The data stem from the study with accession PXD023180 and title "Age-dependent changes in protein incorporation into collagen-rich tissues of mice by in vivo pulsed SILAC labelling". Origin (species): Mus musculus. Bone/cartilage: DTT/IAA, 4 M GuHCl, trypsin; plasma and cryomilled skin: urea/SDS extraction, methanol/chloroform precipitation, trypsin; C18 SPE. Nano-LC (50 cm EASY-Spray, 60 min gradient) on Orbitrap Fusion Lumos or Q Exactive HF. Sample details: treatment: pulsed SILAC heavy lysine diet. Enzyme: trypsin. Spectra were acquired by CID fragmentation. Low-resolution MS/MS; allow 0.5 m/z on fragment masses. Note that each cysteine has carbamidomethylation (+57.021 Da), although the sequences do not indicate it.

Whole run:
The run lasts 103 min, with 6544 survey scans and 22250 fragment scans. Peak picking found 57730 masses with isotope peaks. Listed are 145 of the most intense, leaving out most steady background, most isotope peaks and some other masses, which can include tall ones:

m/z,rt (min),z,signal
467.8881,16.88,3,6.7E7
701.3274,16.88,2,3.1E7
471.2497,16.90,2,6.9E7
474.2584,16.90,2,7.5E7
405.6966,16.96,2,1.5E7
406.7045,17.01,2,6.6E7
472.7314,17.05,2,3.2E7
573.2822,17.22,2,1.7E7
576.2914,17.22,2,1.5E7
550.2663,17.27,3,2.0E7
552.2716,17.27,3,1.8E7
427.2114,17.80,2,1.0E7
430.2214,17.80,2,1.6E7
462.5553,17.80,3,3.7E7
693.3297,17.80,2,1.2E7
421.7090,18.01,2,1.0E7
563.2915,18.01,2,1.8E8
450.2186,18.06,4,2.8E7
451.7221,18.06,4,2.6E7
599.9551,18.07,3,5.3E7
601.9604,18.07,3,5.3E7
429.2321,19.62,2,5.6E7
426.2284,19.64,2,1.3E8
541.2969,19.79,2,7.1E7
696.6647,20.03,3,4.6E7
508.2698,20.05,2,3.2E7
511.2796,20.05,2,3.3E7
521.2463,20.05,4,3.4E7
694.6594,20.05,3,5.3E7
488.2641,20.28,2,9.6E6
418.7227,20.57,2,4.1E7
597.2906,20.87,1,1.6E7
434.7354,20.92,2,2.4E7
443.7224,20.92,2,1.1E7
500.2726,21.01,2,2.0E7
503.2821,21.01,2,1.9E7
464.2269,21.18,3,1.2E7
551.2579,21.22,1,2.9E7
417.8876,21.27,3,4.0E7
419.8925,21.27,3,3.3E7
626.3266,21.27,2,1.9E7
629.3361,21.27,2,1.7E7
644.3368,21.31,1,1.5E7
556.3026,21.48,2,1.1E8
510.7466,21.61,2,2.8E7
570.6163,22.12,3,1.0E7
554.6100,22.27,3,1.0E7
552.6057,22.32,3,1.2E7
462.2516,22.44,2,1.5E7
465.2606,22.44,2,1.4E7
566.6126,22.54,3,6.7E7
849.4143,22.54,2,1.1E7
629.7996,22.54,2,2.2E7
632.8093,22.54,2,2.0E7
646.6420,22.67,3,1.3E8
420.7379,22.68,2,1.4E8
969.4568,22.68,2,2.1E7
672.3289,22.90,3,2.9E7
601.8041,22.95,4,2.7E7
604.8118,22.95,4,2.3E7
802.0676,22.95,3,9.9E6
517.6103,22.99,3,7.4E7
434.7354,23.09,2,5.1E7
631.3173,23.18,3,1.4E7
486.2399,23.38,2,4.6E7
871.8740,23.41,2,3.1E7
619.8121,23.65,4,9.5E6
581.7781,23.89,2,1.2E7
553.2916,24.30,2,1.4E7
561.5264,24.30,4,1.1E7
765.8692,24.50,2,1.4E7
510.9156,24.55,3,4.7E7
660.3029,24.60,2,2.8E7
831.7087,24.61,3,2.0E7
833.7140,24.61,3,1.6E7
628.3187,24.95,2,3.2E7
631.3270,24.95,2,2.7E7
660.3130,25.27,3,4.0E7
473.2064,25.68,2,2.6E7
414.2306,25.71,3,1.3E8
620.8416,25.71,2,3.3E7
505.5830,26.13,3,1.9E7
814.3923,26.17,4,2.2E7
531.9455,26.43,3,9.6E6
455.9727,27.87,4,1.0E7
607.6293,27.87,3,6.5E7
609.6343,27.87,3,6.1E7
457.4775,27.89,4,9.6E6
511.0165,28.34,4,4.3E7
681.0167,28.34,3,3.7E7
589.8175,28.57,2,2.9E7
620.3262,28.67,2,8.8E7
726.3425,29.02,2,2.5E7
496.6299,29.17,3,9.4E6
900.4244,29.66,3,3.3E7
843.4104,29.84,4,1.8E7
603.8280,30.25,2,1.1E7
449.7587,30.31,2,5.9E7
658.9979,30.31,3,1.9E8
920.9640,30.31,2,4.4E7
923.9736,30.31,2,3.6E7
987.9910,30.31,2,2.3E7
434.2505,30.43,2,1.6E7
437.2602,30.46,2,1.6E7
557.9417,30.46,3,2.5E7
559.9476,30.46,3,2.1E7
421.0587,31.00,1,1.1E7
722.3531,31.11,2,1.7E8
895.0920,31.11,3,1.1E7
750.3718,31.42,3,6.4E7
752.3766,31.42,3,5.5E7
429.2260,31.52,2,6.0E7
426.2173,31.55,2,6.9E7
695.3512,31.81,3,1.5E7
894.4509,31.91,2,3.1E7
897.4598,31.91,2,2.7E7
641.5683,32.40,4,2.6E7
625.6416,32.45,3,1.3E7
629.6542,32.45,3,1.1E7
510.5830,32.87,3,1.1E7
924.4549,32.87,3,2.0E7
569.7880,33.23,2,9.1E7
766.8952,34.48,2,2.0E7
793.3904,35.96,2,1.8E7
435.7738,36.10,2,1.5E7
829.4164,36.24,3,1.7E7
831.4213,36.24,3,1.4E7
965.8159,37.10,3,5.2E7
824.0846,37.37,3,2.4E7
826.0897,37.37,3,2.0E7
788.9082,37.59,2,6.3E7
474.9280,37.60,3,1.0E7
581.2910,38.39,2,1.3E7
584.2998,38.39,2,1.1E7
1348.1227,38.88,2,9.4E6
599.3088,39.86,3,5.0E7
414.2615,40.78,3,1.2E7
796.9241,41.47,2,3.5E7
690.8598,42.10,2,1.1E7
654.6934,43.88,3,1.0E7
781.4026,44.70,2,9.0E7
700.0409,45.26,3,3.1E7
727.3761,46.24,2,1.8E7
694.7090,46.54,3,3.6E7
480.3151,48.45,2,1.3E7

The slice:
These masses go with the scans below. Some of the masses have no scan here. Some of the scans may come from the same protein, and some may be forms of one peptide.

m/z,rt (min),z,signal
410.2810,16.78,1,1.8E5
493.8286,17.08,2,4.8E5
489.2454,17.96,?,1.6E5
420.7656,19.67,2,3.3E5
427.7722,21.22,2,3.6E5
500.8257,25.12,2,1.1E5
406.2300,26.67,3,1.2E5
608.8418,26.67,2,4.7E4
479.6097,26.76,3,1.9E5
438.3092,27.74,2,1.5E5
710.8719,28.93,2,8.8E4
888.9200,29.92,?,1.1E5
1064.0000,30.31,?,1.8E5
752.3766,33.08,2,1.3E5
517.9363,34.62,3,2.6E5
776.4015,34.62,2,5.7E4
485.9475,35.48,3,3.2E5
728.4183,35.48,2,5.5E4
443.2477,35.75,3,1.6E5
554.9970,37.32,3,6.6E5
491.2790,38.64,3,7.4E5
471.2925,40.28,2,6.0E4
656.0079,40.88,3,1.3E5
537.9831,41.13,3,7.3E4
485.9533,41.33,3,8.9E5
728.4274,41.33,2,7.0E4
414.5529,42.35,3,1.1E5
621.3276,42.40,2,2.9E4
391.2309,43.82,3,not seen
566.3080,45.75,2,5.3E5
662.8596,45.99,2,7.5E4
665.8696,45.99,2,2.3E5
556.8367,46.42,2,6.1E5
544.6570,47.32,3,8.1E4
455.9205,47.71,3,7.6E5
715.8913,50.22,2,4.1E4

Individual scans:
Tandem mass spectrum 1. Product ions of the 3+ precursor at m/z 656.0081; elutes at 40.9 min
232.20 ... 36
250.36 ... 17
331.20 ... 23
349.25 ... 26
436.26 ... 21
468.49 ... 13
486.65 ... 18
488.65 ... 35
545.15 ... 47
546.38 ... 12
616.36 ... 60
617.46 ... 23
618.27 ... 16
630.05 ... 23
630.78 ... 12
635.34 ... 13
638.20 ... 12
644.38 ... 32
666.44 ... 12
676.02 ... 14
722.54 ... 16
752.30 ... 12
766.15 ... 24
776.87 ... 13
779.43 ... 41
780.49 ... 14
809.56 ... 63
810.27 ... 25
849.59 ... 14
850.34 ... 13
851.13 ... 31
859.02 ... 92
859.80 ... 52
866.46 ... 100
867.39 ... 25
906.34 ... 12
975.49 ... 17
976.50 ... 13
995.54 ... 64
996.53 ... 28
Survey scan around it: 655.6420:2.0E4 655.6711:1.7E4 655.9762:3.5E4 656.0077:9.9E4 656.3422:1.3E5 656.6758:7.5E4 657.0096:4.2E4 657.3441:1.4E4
Explained peaks: 545.15: y4; 616.36: y5 +A; 779.43: y6 +Y; 866.46: y7 +S; 995.54: y8 +E; 722.54: y12^2+; 766.15: y13^2+ +S; 809.56: y14^2+ +S; 859.02: y15^2+ +V; 349.25: b3 +DK[+6.0201]V; 436.26: b4 +S; 486.65: b9^2+; 676.02: b12^2+ +ESY; 232.20: b2-H2O; 331.20: b3-H2O; 617.46: y5 isotope; 780.49: y6 isotope; 867.39: y7 isotope; 996.53: y8 isotope
Shortlist:
* DK[+6.0201]VSSK[+6.0201]NSLESYAFNMK[+6.0201]	0.99

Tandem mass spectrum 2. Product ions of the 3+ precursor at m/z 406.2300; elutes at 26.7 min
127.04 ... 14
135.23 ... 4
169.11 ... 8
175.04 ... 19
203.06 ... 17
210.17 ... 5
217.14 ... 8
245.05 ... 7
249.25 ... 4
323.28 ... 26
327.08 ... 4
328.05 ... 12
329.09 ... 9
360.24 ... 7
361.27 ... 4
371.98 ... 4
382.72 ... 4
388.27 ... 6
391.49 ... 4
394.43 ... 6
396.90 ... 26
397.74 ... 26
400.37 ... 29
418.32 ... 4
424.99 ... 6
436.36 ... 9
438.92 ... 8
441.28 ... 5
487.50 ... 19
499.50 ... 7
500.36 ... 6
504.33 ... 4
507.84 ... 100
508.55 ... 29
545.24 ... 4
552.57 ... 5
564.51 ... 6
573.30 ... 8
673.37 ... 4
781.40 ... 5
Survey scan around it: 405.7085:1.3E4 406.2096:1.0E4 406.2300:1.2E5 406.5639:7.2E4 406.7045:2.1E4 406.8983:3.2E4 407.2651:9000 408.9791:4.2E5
Explained peaks: 210.17: y2 +GK[+6.0201]; 323.28: y3 +L; 436.36: y4 +L; 507.84: y9^2+; 573.30: y10^2+ +M; 203.06: b2 +AM; 781.40: b7; 391.49: b7^2+; 504.33: b9^2+ +LL; 135.23: y1-H2O; 418.32: y4-H2O; 175.04: a2; 400.37: p-H2O^3+
Shortlist:
* AMTK[+6.0201]DNNLLGK[+6.0201]	0.99

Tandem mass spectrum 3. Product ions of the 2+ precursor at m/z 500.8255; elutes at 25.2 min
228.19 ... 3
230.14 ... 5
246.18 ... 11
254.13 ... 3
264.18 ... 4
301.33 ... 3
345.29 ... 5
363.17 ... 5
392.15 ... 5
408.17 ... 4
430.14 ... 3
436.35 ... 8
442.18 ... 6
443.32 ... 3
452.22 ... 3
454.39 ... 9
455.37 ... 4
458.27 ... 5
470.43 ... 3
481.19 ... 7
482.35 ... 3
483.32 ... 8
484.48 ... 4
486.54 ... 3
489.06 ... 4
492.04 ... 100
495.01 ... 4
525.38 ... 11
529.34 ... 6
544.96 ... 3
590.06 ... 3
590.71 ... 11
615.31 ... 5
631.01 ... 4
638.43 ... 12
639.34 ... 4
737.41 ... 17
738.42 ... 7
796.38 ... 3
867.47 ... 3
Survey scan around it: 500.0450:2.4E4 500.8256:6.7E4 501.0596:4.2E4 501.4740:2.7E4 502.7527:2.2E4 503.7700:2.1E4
Explained peaks: 254.13: y2 +TK[+6.0201]; 454.39: y4 +TV; 525.38: y5 +A; 638.43: y6 +L; 737.41: y7 +V; 264.18: b2 +EK[+6.0201]; 363.17: b3 +V; 246.18: b2-H2O; 345.29: b3-H2O; 458.27: b4-H2O; 529.34: b5-H2O; 492.04: p-H2O^2+; 455.37: y4 isotope; 639.34: y6 isotope; 738.42: y7 isotope
Shortlist:
* EK[+6.0201]VLATVTK[+6.0201]	0.99

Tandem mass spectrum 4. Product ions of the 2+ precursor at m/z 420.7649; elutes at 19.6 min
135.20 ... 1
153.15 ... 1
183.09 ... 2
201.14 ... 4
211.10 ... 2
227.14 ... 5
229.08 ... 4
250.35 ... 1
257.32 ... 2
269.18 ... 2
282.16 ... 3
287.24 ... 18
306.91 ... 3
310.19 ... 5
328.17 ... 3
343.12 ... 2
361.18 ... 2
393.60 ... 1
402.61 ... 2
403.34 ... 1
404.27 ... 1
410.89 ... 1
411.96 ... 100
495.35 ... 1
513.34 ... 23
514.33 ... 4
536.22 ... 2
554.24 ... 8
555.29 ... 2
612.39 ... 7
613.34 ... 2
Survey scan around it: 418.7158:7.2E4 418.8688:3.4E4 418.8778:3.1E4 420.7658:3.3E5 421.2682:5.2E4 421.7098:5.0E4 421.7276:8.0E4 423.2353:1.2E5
Explained peaks: 153.15: y1 +K[+6.0201]; 287.24: y2 +K[+6.0201]; 513.34: y4 +PE; 612.39: y5 +V; 306.91: y5^2+; 229.08: b2 +EV; 328.17: b3 +V; 554.24: b5 +PE; 269.18: y2-H2O; 211.10: b2-H2O; 310.19: b3-H2O; 536.22: b5-H2O; 201.14: a2; 411.96: p-H2O^2+; 514.33: y4 isotope; 555.29: b5 isotope; 613.34: y5 isotope
Shortlist:
* EVVPEK[+6.0201]K[+6.0201]	0.98

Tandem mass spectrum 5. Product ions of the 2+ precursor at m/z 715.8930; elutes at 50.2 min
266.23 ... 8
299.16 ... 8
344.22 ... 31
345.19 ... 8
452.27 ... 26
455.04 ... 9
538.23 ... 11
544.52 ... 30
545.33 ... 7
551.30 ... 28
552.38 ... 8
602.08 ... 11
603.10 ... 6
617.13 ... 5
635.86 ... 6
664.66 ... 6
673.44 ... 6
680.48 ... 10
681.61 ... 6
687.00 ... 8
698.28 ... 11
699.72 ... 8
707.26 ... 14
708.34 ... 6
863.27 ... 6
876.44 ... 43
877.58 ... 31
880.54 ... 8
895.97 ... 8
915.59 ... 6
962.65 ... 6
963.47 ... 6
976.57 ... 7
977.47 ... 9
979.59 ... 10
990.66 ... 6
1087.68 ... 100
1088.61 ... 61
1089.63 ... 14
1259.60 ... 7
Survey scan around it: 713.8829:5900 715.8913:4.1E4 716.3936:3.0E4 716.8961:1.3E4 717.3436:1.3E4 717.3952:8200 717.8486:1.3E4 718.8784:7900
Explained peaks: 266.23: y2 +LK[+6.0201]; 452.27: y3 +W; 551.30: y4 +V; 664.66: y5 +I; 876.44: y7 +PD; 990.66: y8 +N; 1087.68: y9 +P; 544.52: y9^2+; 680.48: y12^2+ +TGN; 344.22: b4; 880.54: b9; 979.59: b10 +V; 538.23: b6-NH3; 863.27: b9-NH3; 962.65: b10-NH3; 707.26: p-H2O^2+; 552.38: y4 isotope; 877.58: y7 isotope; 1088.61: y9 isotope
Shortlist:
* ATGNPNPDIVWLK[+6.0201]	0.99

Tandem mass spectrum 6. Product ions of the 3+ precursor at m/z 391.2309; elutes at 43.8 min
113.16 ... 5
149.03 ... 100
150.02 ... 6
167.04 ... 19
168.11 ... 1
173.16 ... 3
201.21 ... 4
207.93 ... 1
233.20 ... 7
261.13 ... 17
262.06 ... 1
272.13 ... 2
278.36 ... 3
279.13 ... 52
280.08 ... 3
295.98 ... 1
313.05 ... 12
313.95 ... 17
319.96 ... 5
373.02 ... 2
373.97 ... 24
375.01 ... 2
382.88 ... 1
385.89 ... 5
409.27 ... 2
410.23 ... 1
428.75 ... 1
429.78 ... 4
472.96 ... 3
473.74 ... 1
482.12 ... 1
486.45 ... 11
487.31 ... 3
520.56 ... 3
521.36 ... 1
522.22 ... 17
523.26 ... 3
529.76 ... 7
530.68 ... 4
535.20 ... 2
Explained peaks: 149.03: y3^2+ +SGK[+6.0201]; 486.45: y9^2+; 201.21: b2 +AE; 313.95: b3 +I; 279.13: y3-H2O; 409.27: b4-H2O; 173.16: a2
Shortlist:
* AEIIADK[+6.0201]QSGK[+6.0201]	0.80
* none of these	0.20

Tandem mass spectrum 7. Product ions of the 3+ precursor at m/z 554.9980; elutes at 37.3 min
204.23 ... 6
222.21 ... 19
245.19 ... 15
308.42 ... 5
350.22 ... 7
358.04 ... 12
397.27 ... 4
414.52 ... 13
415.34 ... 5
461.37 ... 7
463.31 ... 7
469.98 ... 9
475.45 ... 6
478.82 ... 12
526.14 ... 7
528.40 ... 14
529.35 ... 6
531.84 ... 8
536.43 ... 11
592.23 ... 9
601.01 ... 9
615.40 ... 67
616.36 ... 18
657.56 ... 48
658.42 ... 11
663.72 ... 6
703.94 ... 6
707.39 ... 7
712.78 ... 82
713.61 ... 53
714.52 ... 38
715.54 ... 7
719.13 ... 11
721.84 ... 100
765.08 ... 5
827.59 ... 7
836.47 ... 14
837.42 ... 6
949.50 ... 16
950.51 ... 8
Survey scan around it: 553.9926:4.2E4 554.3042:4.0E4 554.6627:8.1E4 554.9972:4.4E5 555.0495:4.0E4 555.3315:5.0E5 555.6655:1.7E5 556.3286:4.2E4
Explained peaks: 528.40: y4; 615.40: y5 +S; 308.42: y5^2+; 714.52: y6 +V; 827.59: y7 +L; 414.52: y7^2+; 478.82: y8^2+ +E; 536.43: y9^2+ +D; 601.01: y10^2+ +E; 657.56: y11^2+ +L; 721.84: y12^2+ +Q; 222.21: b2 +SK[+6.0201]; 350.22: b3 +Q; 463.31: b4 +L; 707.39: b6 +ED; 836.47: b7 +E; 949.50: b8 +L; 397.27: y3-H2O; 469.98: y8-H2O^2+; 204.23: b2-H2O; 358.04: y9^3+ or y6^2+; 529.35: y4 isotope; 616.36: y5 isotope; 715.54: y6 isotope; 837.42: b7 isotope; 950.51: b8 isotope
Shortlist:
* SK[+6.0201]QLEDELVSLQK[+6.0201]K[+6.0201]	0.99

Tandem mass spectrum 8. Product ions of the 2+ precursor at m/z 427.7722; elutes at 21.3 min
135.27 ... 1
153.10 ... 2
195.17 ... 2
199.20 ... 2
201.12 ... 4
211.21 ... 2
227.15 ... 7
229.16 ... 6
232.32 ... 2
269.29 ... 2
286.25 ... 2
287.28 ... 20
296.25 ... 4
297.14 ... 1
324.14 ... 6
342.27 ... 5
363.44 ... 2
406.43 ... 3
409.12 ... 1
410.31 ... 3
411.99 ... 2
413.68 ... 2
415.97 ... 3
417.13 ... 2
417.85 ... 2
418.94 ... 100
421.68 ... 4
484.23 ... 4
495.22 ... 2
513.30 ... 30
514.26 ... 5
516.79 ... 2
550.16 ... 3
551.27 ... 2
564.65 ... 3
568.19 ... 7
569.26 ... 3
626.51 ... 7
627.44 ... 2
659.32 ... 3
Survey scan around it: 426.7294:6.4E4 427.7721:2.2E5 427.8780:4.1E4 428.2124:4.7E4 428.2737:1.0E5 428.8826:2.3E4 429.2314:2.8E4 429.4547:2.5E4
Explained peaks: 287.28: y2 +K[+6.0201]K[+6.0201]; 513.30: y4 +PE; 626.51: y5 +I; 229.16: b2 +EV; 342.27: b3 +I; 568.19: b5 +PE; 324.14: b3-H2O; 201.12: a2; 418.94: p-H2O^2+; 514.26: y4 isotope; 569.26: b5 isotope; 627.44: y5 isotope
Shortlist:
* EVIPEK[+6.0201]K[+6.0201]	0.99

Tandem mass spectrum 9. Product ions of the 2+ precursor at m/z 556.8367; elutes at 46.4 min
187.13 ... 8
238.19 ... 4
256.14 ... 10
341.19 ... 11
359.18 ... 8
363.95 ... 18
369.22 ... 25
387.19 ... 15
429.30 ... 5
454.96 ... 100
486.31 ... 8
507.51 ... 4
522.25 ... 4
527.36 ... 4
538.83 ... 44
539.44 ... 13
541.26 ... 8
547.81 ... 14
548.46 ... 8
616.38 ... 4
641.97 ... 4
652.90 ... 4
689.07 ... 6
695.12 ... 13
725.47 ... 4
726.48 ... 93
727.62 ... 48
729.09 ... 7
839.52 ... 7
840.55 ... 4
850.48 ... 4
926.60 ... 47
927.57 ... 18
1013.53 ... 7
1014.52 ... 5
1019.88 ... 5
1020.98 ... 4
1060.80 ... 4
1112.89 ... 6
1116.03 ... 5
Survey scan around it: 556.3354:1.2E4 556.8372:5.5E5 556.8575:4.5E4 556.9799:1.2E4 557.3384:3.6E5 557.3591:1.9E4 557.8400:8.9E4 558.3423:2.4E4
Explained peaks: 429.30: y3 +YLK[+6.0201]; 726.48: y6 +PTV; 363.95: y6^2+; 839.52: y7 +L; 926.60: y8 +S; 1013.53: y9 +S; 507.51: y9^2+; 187.13: b2 +VS; 387.19: b4 +SL; 454.96: y8-H2O^2+; 256.14: b3-H2O; 369.22: b4-H2O; 359.18: a4; 547.81: p-H2O^2+; 727.62: y6 isotope; 840.55: y7 isotope; 927.57: y8 isotope; 1014.52: y9 isotope
Shortlist:
* VSSLPTVYLK[+6.0201]	0.99

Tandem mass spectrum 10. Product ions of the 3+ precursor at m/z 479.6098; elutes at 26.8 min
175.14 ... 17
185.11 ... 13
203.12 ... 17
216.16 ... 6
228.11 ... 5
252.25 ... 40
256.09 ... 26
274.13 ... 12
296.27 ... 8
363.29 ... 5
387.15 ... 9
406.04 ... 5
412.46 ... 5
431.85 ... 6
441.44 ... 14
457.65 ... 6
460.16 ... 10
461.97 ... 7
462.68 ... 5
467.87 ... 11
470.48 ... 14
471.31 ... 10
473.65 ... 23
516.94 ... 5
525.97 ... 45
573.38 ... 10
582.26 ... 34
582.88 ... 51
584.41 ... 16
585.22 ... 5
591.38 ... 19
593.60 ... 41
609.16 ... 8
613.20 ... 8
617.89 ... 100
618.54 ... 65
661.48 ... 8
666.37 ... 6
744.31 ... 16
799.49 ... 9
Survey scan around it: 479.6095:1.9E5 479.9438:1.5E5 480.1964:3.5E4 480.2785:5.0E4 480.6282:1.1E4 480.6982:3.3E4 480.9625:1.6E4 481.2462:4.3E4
Explained peaks: 252.25: y2 +VK[+6.0201]; 591.38: y5 +PIE; 296.27: y5^2+; 431.85: y7^2+ +HK[+6.0201]; 525.97: y9^2+ +ST; 582.26: y10^2+ +L; 617.89: y11^2+ +A; 661.48: y12^2+ +S; 441.44: y12^3+; 203.12: b2 +DS; 274.13: b3 +A; 387.15: b4 +L; 593.60: b11^2+; 516.94: y9-H2O^2+; 185.11: b2-H2O; 256.09: b3-H2O; 584.41: b11-H2O^2+; 175.14: a2; 573.38: y5-H2O or y10-H2O^2+
Shortlist:
* DSALSTHK[+6.0201]PIEVK[+6.0201]	0.99

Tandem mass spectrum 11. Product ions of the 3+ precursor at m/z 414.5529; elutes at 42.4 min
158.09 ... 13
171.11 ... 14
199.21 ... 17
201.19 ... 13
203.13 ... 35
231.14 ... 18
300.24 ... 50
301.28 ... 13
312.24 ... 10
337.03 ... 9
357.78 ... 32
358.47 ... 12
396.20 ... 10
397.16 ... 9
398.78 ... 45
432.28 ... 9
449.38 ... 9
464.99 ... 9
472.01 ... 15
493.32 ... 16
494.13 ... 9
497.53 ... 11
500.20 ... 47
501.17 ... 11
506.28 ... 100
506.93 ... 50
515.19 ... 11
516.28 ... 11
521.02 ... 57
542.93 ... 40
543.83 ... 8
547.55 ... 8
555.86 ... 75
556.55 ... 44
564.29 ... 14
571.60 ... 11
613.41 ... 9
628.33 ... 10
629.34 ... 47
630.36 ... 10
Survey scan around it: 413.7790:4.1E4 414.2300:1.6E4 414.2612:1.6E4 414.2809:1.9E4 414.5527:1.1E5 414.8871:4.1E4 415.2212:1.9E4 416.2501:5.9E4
Explained peaks: 300.24: y2 +FK[+6.0201]; 500.20: y4 +AE; 613.41: y5 +I; 449.38: y7^2+ +HF; 506.28: y8^2+ +N; 555.86: y9^2+ +V; 231.14: b2 +MV; 629.34: b5 +NHF; 472.01: b8^2+ +IAE; 203.13: a2; 501.17: y4 isotope; 630.36: b5 isotope
Shortlist:
* MVNHFIAEFK[+6.0201]	0.99

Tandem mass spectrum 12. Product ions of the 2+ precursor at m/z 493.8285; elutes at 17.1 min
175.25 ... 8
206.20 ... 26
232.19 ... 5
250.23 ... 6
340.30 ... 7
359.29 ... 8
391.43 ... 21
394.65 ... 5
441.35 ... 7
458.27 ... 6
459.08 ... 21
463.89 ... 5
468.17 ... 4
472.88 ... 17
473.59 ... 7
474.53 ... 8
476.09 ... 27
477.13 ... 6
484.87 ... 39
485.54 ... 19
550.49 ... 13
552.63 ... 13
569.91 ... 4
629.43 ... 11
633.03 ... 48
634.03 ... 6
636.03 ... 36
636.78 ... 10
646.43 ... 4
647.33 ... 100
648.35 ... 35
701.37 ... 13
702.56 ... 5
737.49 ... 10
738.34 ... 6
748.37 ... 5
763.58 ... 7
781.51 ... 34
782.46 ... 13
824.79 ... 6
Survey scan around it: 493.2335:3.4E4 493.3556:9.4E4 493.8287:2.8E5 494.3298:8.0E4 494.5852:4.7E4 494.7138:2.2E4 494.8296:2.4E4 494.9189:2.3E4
Explained peaks: 250.23: y2 +PK[+6.0201]; 550.49: y6; 647.33: y7 +P; 781.51: y8 +K[+6.0201]; 391.43: y8^2+; 458.27: y9^2+ +K[+6.0201]; 206.20: b2 +AK[+6.0201]; 340.30: b3 +K[+6.0201]; 737.49: b8; 232.19: y2-H2O; 629.43: y7-H2O; 763.58: y8-H2O; 484.87: p-H2O^2+; 648.35: y7 isotope; 738.34: b8 isotope; 782.46: y8 isotope
Shortlist:
* AK[+6.0201]K[+6.0201]PAGATPK[+6.0201]	0.99

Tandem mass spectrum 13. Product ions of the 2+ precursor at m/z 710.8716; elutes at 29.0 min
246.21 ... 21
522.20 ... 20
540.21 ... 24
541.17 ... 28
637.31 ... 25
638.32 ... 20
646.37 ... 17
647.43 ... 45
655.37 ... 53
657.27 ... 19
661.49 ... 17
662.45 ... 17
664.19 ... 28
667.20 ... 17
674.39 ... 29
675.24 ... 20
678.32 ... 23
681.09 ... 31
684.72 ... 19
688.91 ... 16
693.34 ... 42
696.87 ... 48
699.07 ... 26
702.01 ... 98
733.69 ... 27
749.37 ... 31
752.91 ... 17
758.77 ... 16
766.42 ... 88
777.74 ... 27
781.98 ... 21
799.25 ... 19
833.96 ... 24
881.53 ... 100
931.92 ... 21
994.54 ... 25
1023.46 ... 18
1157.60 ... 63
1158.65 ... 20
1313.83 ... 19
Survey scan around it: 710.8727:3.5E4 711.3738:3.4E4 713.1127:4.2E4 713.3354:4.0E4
Explained peaks: 766.42: y6; 881.53: y7 +D; 994.54: y8 +I; 1157.60: y9 +Y; 646.37: y10^2+ +K[+6.0201]; 540.21: b4; 655.37: b5 +D; 749.37: y6-NH3; 246.21: b2-H2O; 522.20: b4-H2O; 637.31: b5-H2O; 1023.46: b8-H2O; 702.01: p-H2O^2+; 1158.65: y9 isotope
Shortlist:
* EK[+6.0201]YIDQEELNK[+6.0201]	0.99

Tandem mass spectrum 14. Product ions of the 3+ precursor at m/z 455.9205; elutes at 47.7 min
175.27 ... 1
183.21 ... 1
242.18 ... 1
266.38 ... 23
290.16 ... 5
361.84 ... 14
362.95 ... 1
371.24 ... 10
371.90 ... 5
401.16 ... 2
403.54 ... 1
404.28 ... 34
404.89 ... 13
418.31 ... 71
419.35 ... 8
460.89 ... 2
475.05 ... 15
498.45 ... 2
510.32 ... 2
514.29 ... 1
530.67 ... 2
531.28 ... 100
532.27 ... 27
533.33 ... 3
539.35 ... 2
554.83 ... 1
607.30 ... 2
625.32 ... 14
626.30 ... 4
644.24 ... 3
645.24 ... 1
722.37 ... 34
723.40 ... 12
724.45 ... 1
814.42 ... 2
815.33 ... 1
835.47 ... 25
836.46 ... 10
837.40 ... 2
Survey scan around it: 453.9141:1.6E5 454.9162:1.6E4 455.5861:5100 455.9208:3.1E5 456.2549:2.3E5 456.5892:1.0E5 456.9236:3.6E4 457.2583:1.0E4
Explained peaks: 266.38: y2 +IK[+6.0201]; 530.67: y4 +YT; 404.28: y7^2+ +SGK[+6.0201]; 418.31: y12^3+; 607.30: b12^2+
Shortlist:
* NAAVSDSGK[+6.0201]YTIK[+6.0201]	0.55
* none of these	0.45

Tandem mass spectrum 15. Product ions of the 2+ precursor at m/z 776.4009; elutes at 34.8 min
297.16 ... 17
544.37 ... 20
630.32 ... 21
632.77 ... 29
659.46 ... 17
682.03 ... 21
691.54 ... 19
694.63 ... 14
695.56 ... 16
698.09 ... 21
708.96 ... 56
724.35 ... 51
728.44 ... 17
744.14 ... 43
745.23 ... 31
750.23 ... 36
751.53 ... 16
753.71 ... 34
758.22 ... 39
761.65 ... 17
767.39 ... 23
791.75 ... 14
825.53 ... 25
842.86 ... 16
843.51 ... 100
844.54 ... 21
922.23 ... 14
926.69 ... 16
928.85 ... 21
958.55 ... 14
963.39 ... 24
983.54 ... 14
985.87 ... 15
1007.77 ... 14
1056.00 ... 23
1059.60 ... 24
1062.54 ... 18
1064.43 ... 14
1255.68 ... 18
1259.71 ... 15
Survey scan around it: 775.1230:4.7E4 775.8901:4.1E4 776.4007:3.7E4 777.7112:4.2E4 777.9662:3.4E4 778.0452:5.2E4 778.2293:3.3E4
Explained peaks: 297.16: y3 +SGK[+6.0201]; 659.46: y6 +K[+6.0201]LD; 843.51: y8 +PS; 958.55: y9 +D; 1059.60: y10 +T; 1259.71: y12 +SL; 630.32: y12^2+; 1255.68: b11; 728.44: y7-H2O; 825.53: y8-H2O; 767.39: p-H2O^2+; 844.54: y8 isotope
Shortlist:
* YESLTDPSK[+6.0201]LDSGK[+6.0201]	0.99

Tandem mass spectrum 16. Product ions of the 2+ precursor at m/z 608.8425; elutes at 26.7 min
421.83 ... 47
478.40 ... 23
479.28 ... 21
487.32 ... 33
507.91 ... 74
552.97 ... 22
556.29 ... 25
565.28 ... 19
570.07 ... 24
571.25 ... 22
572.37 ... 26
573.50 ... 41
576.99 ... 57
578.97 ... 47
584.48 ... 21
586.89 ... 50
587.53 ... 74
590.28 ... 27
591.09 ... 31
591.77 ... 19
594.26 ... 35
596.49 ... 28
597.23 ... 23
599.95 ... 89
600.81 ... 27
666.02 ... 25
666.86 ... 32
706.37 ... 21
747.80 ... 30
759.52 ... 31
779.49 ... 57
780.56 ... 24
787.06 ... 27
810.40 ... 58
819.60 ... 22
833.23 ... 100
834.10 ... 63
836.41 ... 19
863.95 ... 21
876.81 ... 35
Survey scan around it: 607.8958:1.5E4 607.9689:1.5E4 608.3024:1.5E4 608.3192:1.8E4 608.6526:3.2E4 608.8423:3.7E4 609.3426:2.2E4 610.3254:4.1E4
Explained peaks: 779.49: y7; 507.91: y9^2+ +TK[+6.0201]; 573.50: y10^2+ +M; 599.95: p-H2O^2+; 780.56: y7 isotope
Shortlist:
* AMTK[+6.0201]DNNLLGK[+6.0201]	0.95

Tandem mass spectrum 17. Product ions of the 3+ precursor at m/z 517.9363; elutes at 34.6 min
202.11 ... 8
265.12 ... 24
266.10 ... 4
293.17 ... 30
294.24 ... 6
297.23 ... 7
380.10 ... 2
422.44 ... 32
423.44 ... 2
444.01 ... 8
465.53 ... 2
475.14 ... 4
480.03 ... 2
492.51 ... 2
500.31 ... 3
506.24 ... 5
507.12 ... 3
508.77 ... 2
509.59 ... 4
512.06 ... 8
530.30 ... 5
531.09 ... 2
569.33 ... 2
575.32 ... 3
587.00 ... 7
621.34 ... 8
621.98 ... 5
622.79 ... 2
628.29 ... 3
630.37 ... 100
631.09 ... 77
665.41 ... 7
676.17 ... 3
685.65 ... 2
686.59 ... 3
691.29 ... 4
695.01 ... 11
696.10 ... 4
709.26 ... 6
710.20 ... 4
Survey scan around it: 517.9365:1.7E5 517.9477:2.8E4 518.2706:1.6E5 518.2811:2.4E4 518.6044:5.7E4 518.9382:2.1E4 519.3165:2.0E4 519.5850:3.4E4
Explained peaks: 297.23: y3 +SGK[+6.0201]; 422.44: y8^2+; 530.30: y10^2+ +TD; 587.00: y11^2+ +L; 630.37: y12^2+ +S; 695.01: y13^2+ +E; 293.17: b2 +YE; 380.10: b3 +S; 709.26: b6 +LTD; 621.34: y12-H2O^2+; 265.12: a2
Shortlist:
* YESLTDPSK[+6.0201]LDSGK[+6.0201]	0.99

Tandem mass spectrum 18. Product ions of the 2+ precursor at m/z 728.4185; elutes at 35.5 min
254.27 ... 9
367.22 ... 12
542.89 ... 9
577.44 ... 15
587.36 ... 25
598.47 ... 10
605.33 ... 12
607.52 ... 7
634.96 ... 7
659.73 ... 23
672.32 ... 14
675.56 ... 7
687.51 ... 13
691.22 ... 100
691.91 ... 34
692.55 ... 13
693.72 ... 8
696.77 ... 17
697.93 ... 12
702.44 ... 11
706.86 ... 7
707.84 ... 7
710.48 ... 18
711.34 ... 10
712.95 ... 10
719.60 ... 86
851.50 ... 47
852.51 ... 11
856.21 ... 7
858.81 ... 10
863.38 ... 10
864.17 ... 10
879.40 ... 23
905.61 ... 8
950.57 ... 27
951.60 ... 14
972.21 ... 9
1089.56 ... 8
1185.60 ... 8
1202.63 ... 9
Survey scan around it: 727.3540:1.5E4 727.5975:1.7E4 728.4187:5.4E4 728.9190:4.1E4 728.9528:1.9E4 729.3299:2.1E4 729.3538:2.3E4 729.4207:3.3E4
Explained peaks: 254.27: y2 +TK[+6.0201]; 367.22: y3 +I; 577.44: y5 +PI; 691.22: y6 +N; 851.50: y7 +C; 950.57: y8 +V; 542.89: y9^2+ +K[+6.0201]; 607.52: y10^2+ +E; 605.33: b5; 879.40: b7 +CN; 1089.56: b9 +PI; 1202.63: b10 +I; 598.47: y10-H2O^2+; 587.36: b5-H2O; 1185.60: b10-NH3; 719.60: p-H2O^2+; 852.51: y7 isotope; 951.60: y8 isotope
Shortlist:
* ELEK[+6.0201]VCNPIITK[+6.0201]	0.99

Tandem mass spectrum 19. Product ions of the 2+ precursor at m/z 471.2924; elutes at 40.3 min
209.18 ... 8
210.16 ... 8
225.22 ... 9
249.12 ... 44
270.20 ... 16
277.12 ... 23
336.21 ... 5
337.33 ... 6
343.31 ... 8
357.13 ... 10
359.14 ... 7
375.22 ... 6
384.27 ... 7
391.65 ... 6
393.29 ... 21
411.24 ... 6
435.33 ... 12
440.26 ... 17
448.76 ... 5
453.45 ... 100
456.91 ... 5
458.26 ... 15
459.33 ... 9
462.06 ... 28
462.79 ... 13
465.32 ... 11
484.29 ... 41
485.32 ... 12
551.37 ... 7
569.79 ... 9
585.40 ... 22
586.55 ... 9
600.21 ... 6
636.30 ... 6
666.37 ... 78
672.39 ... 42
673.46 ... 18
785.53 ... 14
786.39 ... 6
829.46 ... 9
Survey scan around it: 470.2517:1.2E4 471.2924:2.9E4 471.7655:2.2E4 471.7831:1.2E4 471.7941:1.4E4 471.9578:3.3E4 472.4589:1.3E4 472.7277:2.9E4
Explained peaks: 484.29: y4; 585.40: y5 +T; 672.39: y6 +S; 785.53: y7 +I; 393.29: y7^2+; 270.20: b3 +GVI; 357.13: b4 +S; 458.26: b5 +T; 440.26: b5-H2O; 636.30: b7-H2O; 485.32: y4 isotope; 586.55: y5 isotope; 673.46: y6 isotope; 786.39: y7 isotope
Shortlist:
* GVISTPVIR	0.80
* none of these	0.20

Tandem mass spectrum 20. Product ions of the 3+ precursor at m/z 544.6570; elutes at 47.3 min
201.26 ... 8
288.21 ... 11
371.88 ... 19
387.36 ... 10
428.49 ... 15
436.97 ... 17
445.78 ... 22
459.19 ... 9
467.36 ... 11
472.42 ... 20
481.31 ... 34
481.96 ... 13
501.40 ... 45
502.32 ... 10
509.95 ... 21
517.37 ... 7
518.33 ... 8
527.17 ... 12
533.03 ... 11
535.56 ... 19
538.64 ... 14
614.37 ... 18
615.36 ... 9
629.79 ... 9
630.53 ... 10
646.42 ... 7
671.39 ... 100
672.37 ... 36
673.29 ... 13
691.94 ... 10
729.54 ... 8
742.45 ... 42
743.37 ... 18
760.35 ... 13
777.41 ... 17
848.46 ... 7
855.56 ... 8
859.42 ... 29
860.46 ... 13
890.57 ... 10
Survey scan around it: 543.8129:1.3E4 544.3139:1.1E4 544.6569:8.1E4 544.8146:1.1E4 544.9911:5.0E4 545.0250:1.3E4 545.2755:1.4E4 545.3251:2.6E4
Explained peaks: 288.21: y2 +LR; 201.26: y3^2+ +L; 614.37: y5 +NV; 742.45: y6 +K; 371.88: y6^2+; 855.56: y7 +L; 428.49: y7^2+; 459.19: y11^3+; 777.41: b7; 890.57: b8 +L; 445.78: b8^2+; 729.54: b13^2+; 760.35: b7-NH3; 436.97: b8-H2O^2+; 509.95: y8^2+ or b9^2+; 538.64: p-H2O^3+; 615.36: y5 isotope; 743.37: y6 isotope
Shortlist:
* SVANLEYLKNVLLR	0.99

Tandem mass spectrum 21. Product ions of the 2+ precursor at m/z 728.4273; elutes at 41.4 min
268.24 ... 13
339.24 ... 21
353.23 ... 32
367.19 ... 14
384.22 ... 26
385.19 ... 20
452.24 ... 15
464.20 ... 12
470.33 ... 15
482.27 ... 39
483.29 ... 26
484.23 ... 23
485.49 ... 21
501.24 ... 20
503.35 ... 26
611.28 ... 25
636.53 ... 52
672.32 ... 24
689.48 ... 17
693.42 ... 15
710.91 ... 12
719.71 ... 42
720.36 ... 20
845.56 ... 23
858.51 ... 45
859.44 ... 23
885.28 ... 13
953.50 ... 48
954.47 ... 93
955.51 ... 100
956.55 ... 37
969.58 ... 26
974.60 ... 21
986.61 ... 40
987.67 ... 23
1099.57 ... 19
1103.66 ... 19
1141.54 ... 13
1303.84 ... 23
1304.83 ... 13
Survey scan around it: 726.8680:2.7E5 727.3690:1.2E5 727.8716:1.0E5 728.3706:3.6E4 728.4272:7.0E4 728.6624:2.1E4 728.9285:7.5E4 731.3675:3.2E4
Explained peaks: 353.23: y3 +AEK[+6.0201]; 482.27: y4 +E; 611.28: y5 +E; 858.51: y7 +K[+6.0201]L; 986.61: y8 +Q; 1099.57: y9 +L; 636.53: y11^2+ +TA; 470.33: b5; 845.56: b8 +QK[+6.0201]L; 974.60: b9 +E; 1103.66: b10 +E; 1303.84: b12 +AE; 464.20: y4-H2O; 969.58: y8-NH3; 268.24: b3-H2O; 339.24: b4-H2O; 452.24: b5-H2O; 719.71: p-H2O^2+; 859.44: y7 isotope; 987.67: y8 isotope; 1304.83: b12 isotope
Shortlist:
* LATALQK[+6.0201]LEEAEK[+6.0201]	0.99

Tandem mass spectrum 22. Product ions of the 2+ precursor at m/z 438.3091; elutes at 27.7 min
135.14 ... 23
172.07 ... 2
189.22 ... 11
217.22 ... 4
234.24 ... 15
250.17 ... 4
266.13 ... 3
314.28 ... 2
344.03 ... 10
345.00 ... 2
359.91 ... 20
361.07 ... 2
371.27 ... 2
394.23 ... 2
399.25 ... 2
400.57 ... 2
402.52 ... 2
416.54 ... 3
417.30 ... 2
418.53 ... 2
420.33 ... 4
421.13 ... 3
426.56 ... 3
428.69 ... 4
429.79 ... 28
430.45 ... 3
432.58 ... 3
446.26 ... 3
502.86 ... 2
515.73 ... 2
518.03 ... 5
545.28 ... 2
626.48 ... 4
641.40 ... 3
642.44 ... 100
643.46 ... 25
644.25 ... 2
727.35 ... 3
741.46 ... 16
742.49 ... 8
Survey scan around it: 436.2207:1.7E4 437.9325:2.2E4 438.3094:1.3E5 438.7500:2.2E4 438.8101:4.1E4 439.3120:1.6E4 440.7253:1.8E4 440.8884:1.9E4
Explained peaks: 250.17: y2 +PK[+6.0201]; 446.26: y4 +PV; 642.44: y6 +PV; 741.46: y7 +V; 371.27: y7^2+; 234.24: b2 +K[+6.0201]V; 430.45: b4 +PV; 626.48: b6 +PV; 135.14: y1-H2O; 217.22: b2-NH3; 643.46: y6 isotope; 742.49: y7 isotope
Shortlist:
* K[+6.0201]VPVPVPK[+6.0201]	0.99

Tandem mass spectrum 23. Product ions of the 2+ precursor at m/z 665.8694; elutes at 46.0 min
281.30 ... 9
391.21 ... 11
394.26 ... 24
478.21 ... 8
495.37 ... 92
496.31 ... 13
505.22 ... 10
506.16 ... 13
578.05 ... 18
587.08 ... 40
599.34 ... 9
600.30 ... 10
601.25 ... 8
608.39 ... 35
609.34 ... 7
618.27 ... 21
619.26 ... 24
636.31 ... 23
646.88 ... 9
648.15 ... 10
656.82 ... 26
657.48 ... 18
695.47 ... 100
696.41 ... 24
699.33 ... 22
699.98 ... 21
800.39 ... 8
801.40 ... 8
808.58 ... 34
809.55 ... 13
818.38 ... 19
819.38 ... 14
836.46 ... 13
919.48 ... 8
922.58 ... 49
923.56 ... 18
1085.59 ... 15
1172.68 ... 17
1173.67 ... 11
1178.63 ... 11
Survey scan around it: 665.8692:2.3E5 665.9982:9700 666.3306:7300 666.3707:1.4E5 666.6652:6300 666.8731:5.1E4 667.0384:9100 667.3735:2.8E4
Explained peaks: 281.30: y2 +QK[+6.0201]; 394.26: y3 +L; 495.37: y4 +T; 608.39: y5 +L; 695.47: y6 +S; 808.58: y7 +L; 922.58: y8 +N; 1085.59: y9 +Y; 1172.68: y10 +S; 587.08: y10^2+; 636.31: b6; 836.46: b8 +SL; 1178.63: b11 +TLQ; 478.21: y4-NH3; 391.21: b4-H2O; 505.22: b5-H2O; 506.16: b5-NH3; 618.27: b6-H2O; 619.26: b6-NH3; 818.38: b8-H2O; 919.48: b9-H2O; 656.82: p-H2O^2+; 496.31: y4 isotope; 609.34: y5 isotope; 696.41: y6 isotope; 809.55: y7 isotope; 923.56: y8 isotope; 1173.67: y10 isotope
Shortlist:
* SASYNLSLTLQK[+6.0201]	0.99

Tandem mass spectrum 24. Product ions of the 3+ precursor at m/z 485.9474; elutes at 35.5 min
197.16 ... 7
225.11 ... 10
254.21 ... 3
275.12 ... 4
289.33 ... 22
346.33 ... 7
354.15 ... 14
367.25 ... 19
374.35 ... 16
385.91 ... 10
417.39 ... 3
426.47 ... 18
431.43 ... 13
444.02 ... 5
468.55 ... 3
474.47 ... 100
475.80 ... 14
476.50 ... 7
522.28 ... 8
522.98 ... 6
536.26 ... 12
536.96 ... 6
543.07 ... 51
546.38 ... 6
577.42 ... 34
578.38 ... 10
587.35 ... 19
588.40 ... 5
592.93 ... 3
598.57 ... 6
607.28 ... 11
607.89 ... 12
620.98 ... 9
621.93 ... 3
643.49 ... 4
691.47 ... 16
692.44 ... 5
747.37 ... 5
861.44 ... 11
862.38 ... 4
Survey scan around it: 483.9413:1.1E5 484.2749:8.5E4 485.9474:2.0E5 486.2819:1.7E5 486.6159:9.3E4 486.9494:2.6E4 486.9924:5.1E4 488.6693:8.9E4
Same neutral mass as scan 18, at another charge and at about the same time. Shared peaks include scan 18's y2, y3, y5, y6, y9^2+ and y10^2+.
Explained peaks: 254.21: y2 +TK[+6.0201]; 367.25: y3 +I; 577.42: y5 +PI; 289.33: y5^2+; 691.47: y6 +N; 346.33: y6^2+; 426.47: y7^2+ +C; 475.80: y8^2+ +V; 543.07: y9^2+ +K[+6.0201]; 607.28: y10^2+ +E; 417.39: y7-H2O^2+; 225.11: b2-H2O; 354.15: b3-H2O; 587.35: b5-H2O; 747.37: b6-H2O; 374.35: b6-H2O^2+; 861.44: b7-H2O; 431.43: b7-H2O^2+; 536.26: b9-H2O^2+; 592.93: b10-H2O^2+; 643.49: b11-H2O^2+; 578.38: y5 isotope; 692.44: y6 isotope
Shortlist:
* ELEK[+6.0201]VCNPIITK[+6.0201]	0.99

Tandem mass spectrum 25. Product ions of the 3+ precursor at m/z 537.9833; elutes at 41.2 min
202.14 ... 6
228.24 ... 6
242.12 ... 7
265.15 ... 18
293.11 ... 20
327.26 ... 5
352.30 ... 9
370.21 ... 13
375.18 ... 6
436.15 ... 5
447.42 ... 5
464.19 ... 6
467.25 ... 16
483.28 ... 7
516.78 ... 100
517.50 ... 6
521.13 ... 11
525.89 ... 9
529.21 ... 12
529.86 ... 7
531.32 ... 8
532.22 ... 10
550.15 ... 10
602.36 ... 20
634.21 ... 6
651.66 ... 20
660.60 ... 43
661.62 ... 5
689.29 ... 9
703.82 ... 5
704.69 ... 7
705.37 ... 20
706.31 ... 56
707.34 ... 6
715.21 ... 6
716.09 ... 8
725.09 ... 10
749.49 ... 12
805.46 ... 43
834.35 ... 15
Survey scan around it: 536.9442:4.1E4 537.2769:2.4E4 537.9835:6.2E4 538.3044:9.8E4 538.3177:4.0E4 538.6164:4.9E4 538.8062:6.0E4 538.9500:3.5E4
Explained peaks: 602.36: y5; 531.32: y9^2+; 660.60: y11^2+ +EE; 725.09: y12^2+ +E; 293.11: b2 +YE; 651.66: y11-H2O^2+; 716.09: y12-H2O^2+; 265.15: a2; 532.22: p-H2O^3+
Shortlist:
* YEEEIK[+6.0201]VLSDK[+6.0201]LK[+6.0201]	0.60
* none of these	0.40

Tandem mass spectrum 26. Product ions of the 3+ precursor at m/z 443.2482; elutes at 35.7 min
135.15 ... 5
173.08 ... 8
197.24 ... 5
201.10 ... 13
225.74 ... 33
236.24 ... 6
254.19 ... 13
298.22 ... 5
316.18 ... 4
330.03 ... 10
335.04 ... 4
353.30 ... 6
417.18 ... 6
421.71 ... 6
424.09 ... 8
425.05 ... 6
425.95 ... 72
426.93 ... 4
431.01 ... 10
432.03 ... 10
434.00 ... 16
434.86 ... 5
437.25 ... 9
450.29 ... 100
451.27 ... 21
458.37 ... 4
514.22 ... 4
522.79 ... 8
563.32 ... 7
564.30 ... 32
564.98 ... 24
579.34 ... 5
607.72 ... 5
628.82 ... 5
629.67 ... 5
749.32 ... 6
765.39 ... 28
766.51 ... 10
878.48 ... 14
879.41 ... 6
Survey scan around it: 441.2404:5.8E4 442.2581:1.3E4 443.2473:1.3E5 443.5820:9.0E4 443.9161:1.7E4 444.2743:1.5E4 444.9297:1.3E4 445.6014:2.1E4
Explained peaks: 254.19: y2 +TK[+6.0201]; 353.30: y3 +V; 563.32: y5 +IP; 564.30: y9^2+; 628.82: y10^2+ +E; 201.10: b2 +AE; 316.18: b3 +D; 765.39: b6 +K[+6.0201]EW; 135.15: y1-H2O; 236.24: y2-H2O; 173.08: a2; 225.74: b4^2+ or y4^2+; 431.01: b7-H2O^2+ or y7-H2O^2+; 450.29: y4 or b4; 878.48: y7 or b7; 437.25: p-H2O^3+; 766.51: b6 isotope
Shortlist:
* AEDK[+6.0201]EWIPVTK[+6.0201]	0.99

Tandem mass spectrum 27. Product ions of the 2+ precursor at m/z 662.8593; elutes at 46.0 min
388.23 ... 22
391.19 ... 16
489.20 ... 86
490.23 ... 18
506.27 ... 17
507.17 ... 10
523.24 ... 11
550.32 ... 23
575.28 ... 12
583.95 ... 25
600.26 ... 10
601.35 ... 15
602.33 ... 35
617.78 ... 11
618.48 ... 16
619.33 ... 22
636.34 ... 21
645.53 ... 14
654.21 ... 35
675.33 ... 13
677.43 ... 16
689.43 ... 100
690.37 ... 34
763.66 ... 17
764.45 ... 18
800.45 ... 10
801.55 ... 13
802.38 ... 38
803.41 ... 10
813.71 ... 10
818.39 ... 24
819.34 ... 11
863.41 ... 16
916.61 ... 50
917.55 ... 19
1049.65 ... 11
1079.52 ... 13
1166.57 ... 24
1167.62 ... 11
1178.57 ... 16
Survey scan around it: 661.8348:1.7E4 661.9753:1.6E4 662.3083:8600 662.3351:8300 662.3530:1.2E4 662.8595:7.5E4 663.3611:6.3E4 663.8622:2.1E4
Relative to scan 23, the neutral mass is about 6.02 Da lighter. Recurring here: that scan's b6 and b11. Shifted by that mass: scan 23's y3 to 388.23, y4 to 489.20, y5 to 602.33, y6 to 689.43, y7 to 802.38.
Explained peaks: 388.23: y3 +LQK; 489.20: y4 +T; 602.33: y5 +L; 689.43: y6 +S; 802.38: y7 +L; 916.61: y8 +N; 1079.52: y9 +Y; 1166.57: y10 +S; 583.95: y10^2+; 523.24: b5; 636.34: b6 +L; 1178.57: b11; 391.19: b4-H2O; 818.39: b8-H2O; 619.33: y11^2+ or b6-NH3; 654.21: p-H2O^2+; 490.23: y4 isotope; 690.37: y6 isotope; 803.41: y7 isotope; 917.55: y8 isotope; 1167.62: y10 isotope
Shortlist:
* SASYNLSLTLQK	0.99

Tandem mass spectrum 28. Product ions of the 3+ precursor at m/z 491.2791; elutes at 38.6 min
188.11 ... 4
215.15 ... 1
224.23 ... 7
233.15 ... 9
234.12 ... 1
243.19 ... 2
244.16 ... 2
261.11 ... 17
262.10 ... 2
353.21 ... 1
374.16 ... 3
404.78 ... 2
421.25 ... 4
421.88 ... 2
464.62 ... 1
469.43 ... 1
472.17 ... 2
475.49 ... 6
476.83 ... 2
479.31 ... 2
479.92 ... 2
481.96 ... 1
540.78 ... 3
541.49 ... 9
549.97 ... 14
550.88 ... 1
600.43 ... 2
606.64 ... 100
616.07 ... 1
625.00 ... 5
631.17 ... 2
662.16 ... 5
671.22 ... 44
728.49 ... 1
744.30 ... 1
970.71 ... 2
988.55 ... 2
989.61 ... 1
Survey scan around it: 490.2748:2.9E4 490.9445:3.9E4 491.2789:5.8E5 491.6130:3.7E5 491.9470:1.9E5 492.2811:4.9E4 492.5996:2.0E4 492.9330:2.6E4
Explained peaks: 224.23: y2 +AK[+6.0201]; 728.49: y6; 421.25: y7^2+ +I; 549.97: y9^2+ +QE; 606.64: y10^2+ +I; 404.78: y10^3+; 671.22: y11^2+ +E; 261.11: b2 +ME; 374.16: b3 +I; 631.17: b5 +QE; 625.00: b10^2+; 476.83: y8-H2O^2+; 540.78: y9-H2O^2+; 233.15: a2
Shortlist:
* MEIQEIQLK[+6.0201]EAK[+6.0201]	0.70
* MELQEIQLK[+6.0201]EAK[+6.0201]	0.25
These differ only by I and L, which have the same mass.

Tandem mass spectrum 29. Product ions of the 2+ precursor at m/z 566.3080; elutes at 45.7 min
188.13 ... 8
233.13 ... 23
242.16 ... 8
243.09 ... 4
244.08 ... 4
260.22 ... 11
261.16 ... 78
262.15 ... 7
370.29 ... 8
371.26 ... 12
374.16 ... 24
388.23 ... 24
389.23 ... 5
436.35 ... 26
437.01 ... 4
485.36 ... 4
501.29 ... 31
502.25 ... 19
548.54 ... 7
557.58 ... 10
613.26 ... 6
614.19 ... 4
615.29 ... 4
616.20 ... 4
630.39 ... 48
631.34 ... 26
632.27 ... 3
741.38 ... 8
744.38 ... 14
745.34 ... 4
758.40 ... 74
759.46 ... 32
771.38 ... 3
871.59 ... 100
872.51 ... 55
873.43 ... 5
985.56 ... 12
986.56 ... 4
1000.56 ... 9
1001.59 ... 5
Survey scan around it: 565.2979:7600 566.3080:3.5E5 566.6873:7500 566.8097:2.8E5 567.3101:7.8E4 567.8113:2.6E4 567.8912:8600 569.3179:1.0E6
Explained peaks: 260.22: y2 +LK; 388.23: y3 +Q; 501.29: y4 +I; 630.39: y5 +E; 758.40: y6 +Q; 871.59: y7 +I; 436.35: y7^2+; 1000.56: y8 +E; 261.16: b2 +ME; 374.16: b3 +I; 631.34: b5 +QE; 744.38: b6 +I; 985.56: b8 +QL; 242.16: y2-H2O; 370.29: y3-H2O; 371.26: y3-NH3; 741.38: y6-NH3; 244.08: b2-NH3; 485.36: b4-NH3; 613.26: b5-H2O; 233.13: a2; 557.58: p-H2O^2+; 389.23: y3 isotope; 632.27: b5 isotope; 745.34: b6 isotope; 759.46: y6 isotope; 986.56: b8 isotope; 1001.59: y8 isotope
Shortlist:
* MEIQEIQLK	0.65
* MELQEIQLK	0.30
These differ only by I and L, which have the same mass.

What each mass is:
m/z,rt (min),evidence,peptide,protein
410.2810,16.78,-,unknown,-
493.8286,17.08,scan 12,AK[+6.0201]K[+6.0201]PAGATPK[+6.0201],H1-5
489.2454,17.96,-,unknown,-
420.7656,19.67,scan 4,EVVPEK[+6.0201]K[+6.0201],Ttn
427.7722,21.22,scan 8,EVIPEK[+6.0201]K[+6.0201],Ttn
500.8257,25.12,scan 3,EK[+6.0201]VLATVTK[+6.0201],Rpl6
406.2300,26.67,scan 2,AMTK[+6.0201]DNNLLGK[+6.0201],Hspa8 (or a close relative)
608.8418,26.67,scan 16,AMTK[+6.0201]DNNLLGK[+6.0201],Hspa8 (or a close relative)
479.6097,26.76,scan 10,DSALSTHK[+6.0201]PIEVK[+6.0201],Ldb3 (or a close relative)
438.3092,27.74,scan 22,K[+6.0201]VPVPVPK[+6.0201],Ttn
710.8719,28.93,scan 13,EK[+6.0201]YIDQEELNK[+6.0201],Hsp90ab1 (or a close relative)
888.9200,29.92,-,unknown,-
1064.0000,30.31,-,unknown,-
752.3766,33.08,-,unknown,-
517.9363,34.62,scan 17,YESLTDPSK[+6.0201]LDSGK[+6.0201],Hsp90ab1 (or a close relative)
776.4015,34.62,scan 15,YESLTDPSK[+6.0201]LDSGK[+6.0201],Hsp90ab1 (or a close relative)
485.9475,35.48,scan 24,ELEK[+6.0201]VCNPIITK[+6.0201],Hspa8
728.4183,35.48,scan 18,ELEK[+6.0201]VCNPIITK[+6.0201],Hspa8
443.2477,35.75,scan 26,AEDK[+6.0201]EWIPVTK[+6.0201],Rps2
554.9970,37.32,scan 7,SK[+6.0201]QLEDELVSLQK[+6.0201]K[+6.0201],Tpm1
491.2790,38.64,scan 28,MEIQEIQLK[+6.0201]EAK[+6.0201] (I or L uncertain),Tpm1 (or a close relative)
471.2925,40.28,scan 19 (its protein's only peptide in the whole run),GVISTPVIR (uncertain),"FAM120A, if the peptide is right (rests on one peptide)"
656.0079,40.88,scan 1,DK[+6.0201]VSSK[+6.0201]NSLESYAFNMK[+6.0201],Hspa8
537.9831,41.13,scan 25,YEEEIK[+6.0201]VLSDK[+6.0201]LK[+6.0201] (uncertain),"Tpm1, if the peptide is right"
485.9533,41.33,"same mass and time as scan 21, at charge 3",LATALQK[+6.0201]LEEAEK[+6.0201],Tpm1 (or a close relative)
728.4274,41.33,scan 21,LATALQK[+6.0201]LEEAEK[+6.0201],Tpm1 (or a close relative)
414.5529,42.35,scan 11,MVNHFIAEFK[+6.0201],Hspa8
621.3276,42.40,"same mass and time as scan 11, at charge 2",MVNHFIAEFK[+6.0201],Hspa8
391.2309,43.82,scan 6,AEIIADK[+6.0201]QSGK[+6.0201] (uncertain),"Hnrnpa0, if the peptide is right"
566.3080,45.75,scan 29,MEIQEIQLK (I or L uncertain),Tpm1 (or a close relative)
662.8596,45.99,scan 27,SASYNLSLTLQK,Ldb3 (or a close relative)
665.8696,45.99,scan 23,SASYNLSLTLQK[+6.0201],Ldb3 (or a close relative)
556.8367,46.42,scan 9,VSSLPTVYLK[+6.0201],Ctsd
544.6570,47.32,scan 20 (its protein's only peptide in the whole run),SVANLEYLKNVLLR,Gcc2 (rests on one peptide)
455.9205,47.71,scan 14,NAAVSDSGK[+6.0201]YTIK[+6.0201] (uncertain),"Ttn, if the peptide is right"
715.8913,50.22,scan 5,ATGNPNPDIVWLK[+6.0201],Ttn

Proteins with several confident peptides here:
- Scans 1, 2, 11, 16, 18 and 24: 4 peptides of Heat shock cognate 71 kDa protein (Hspa8, P63017). These scans cover residues 237-246, 448-458, 534-550 and 598-609 of its 646 residues. 1 of the peptides could also come from a close relative.
- Scans 4, 5, 8 and 22: 4 peptides of Titin (Ttn, A2ASS6). These scans cover residues 1585-1597, 11098-11105, 11709-11715 and 11765-11771 of its 35213 residues. Scan 14 may belong here too.
- Scans 7, 21, 28 and 29: 4 peptides of Tropomyosin alpha-1 chain (Tpm1, P58771). These scans cover residues 36-49, 106-118 and 141-152 of its 284 residues. 3 of the peptides could also come from a close relative. Scan 25 may belong here too.
- Scans 10, 23 and 27: 2 peptides of Isoform 2 of LIM domain-binding protein 3 (Ldb3, Q9JKS4-2). These scans cover residues 71-82 and 129-141 of its 684 residues. Each could also come from a close relative.
- Scans 13, 15 and 17: 2 peptides of Heat shock protein HSP 90-beta (Hsp90ab1, P11499). These scans cover residues 56-69 and 274-284 of its 724 residues. Each could also come from a close relative.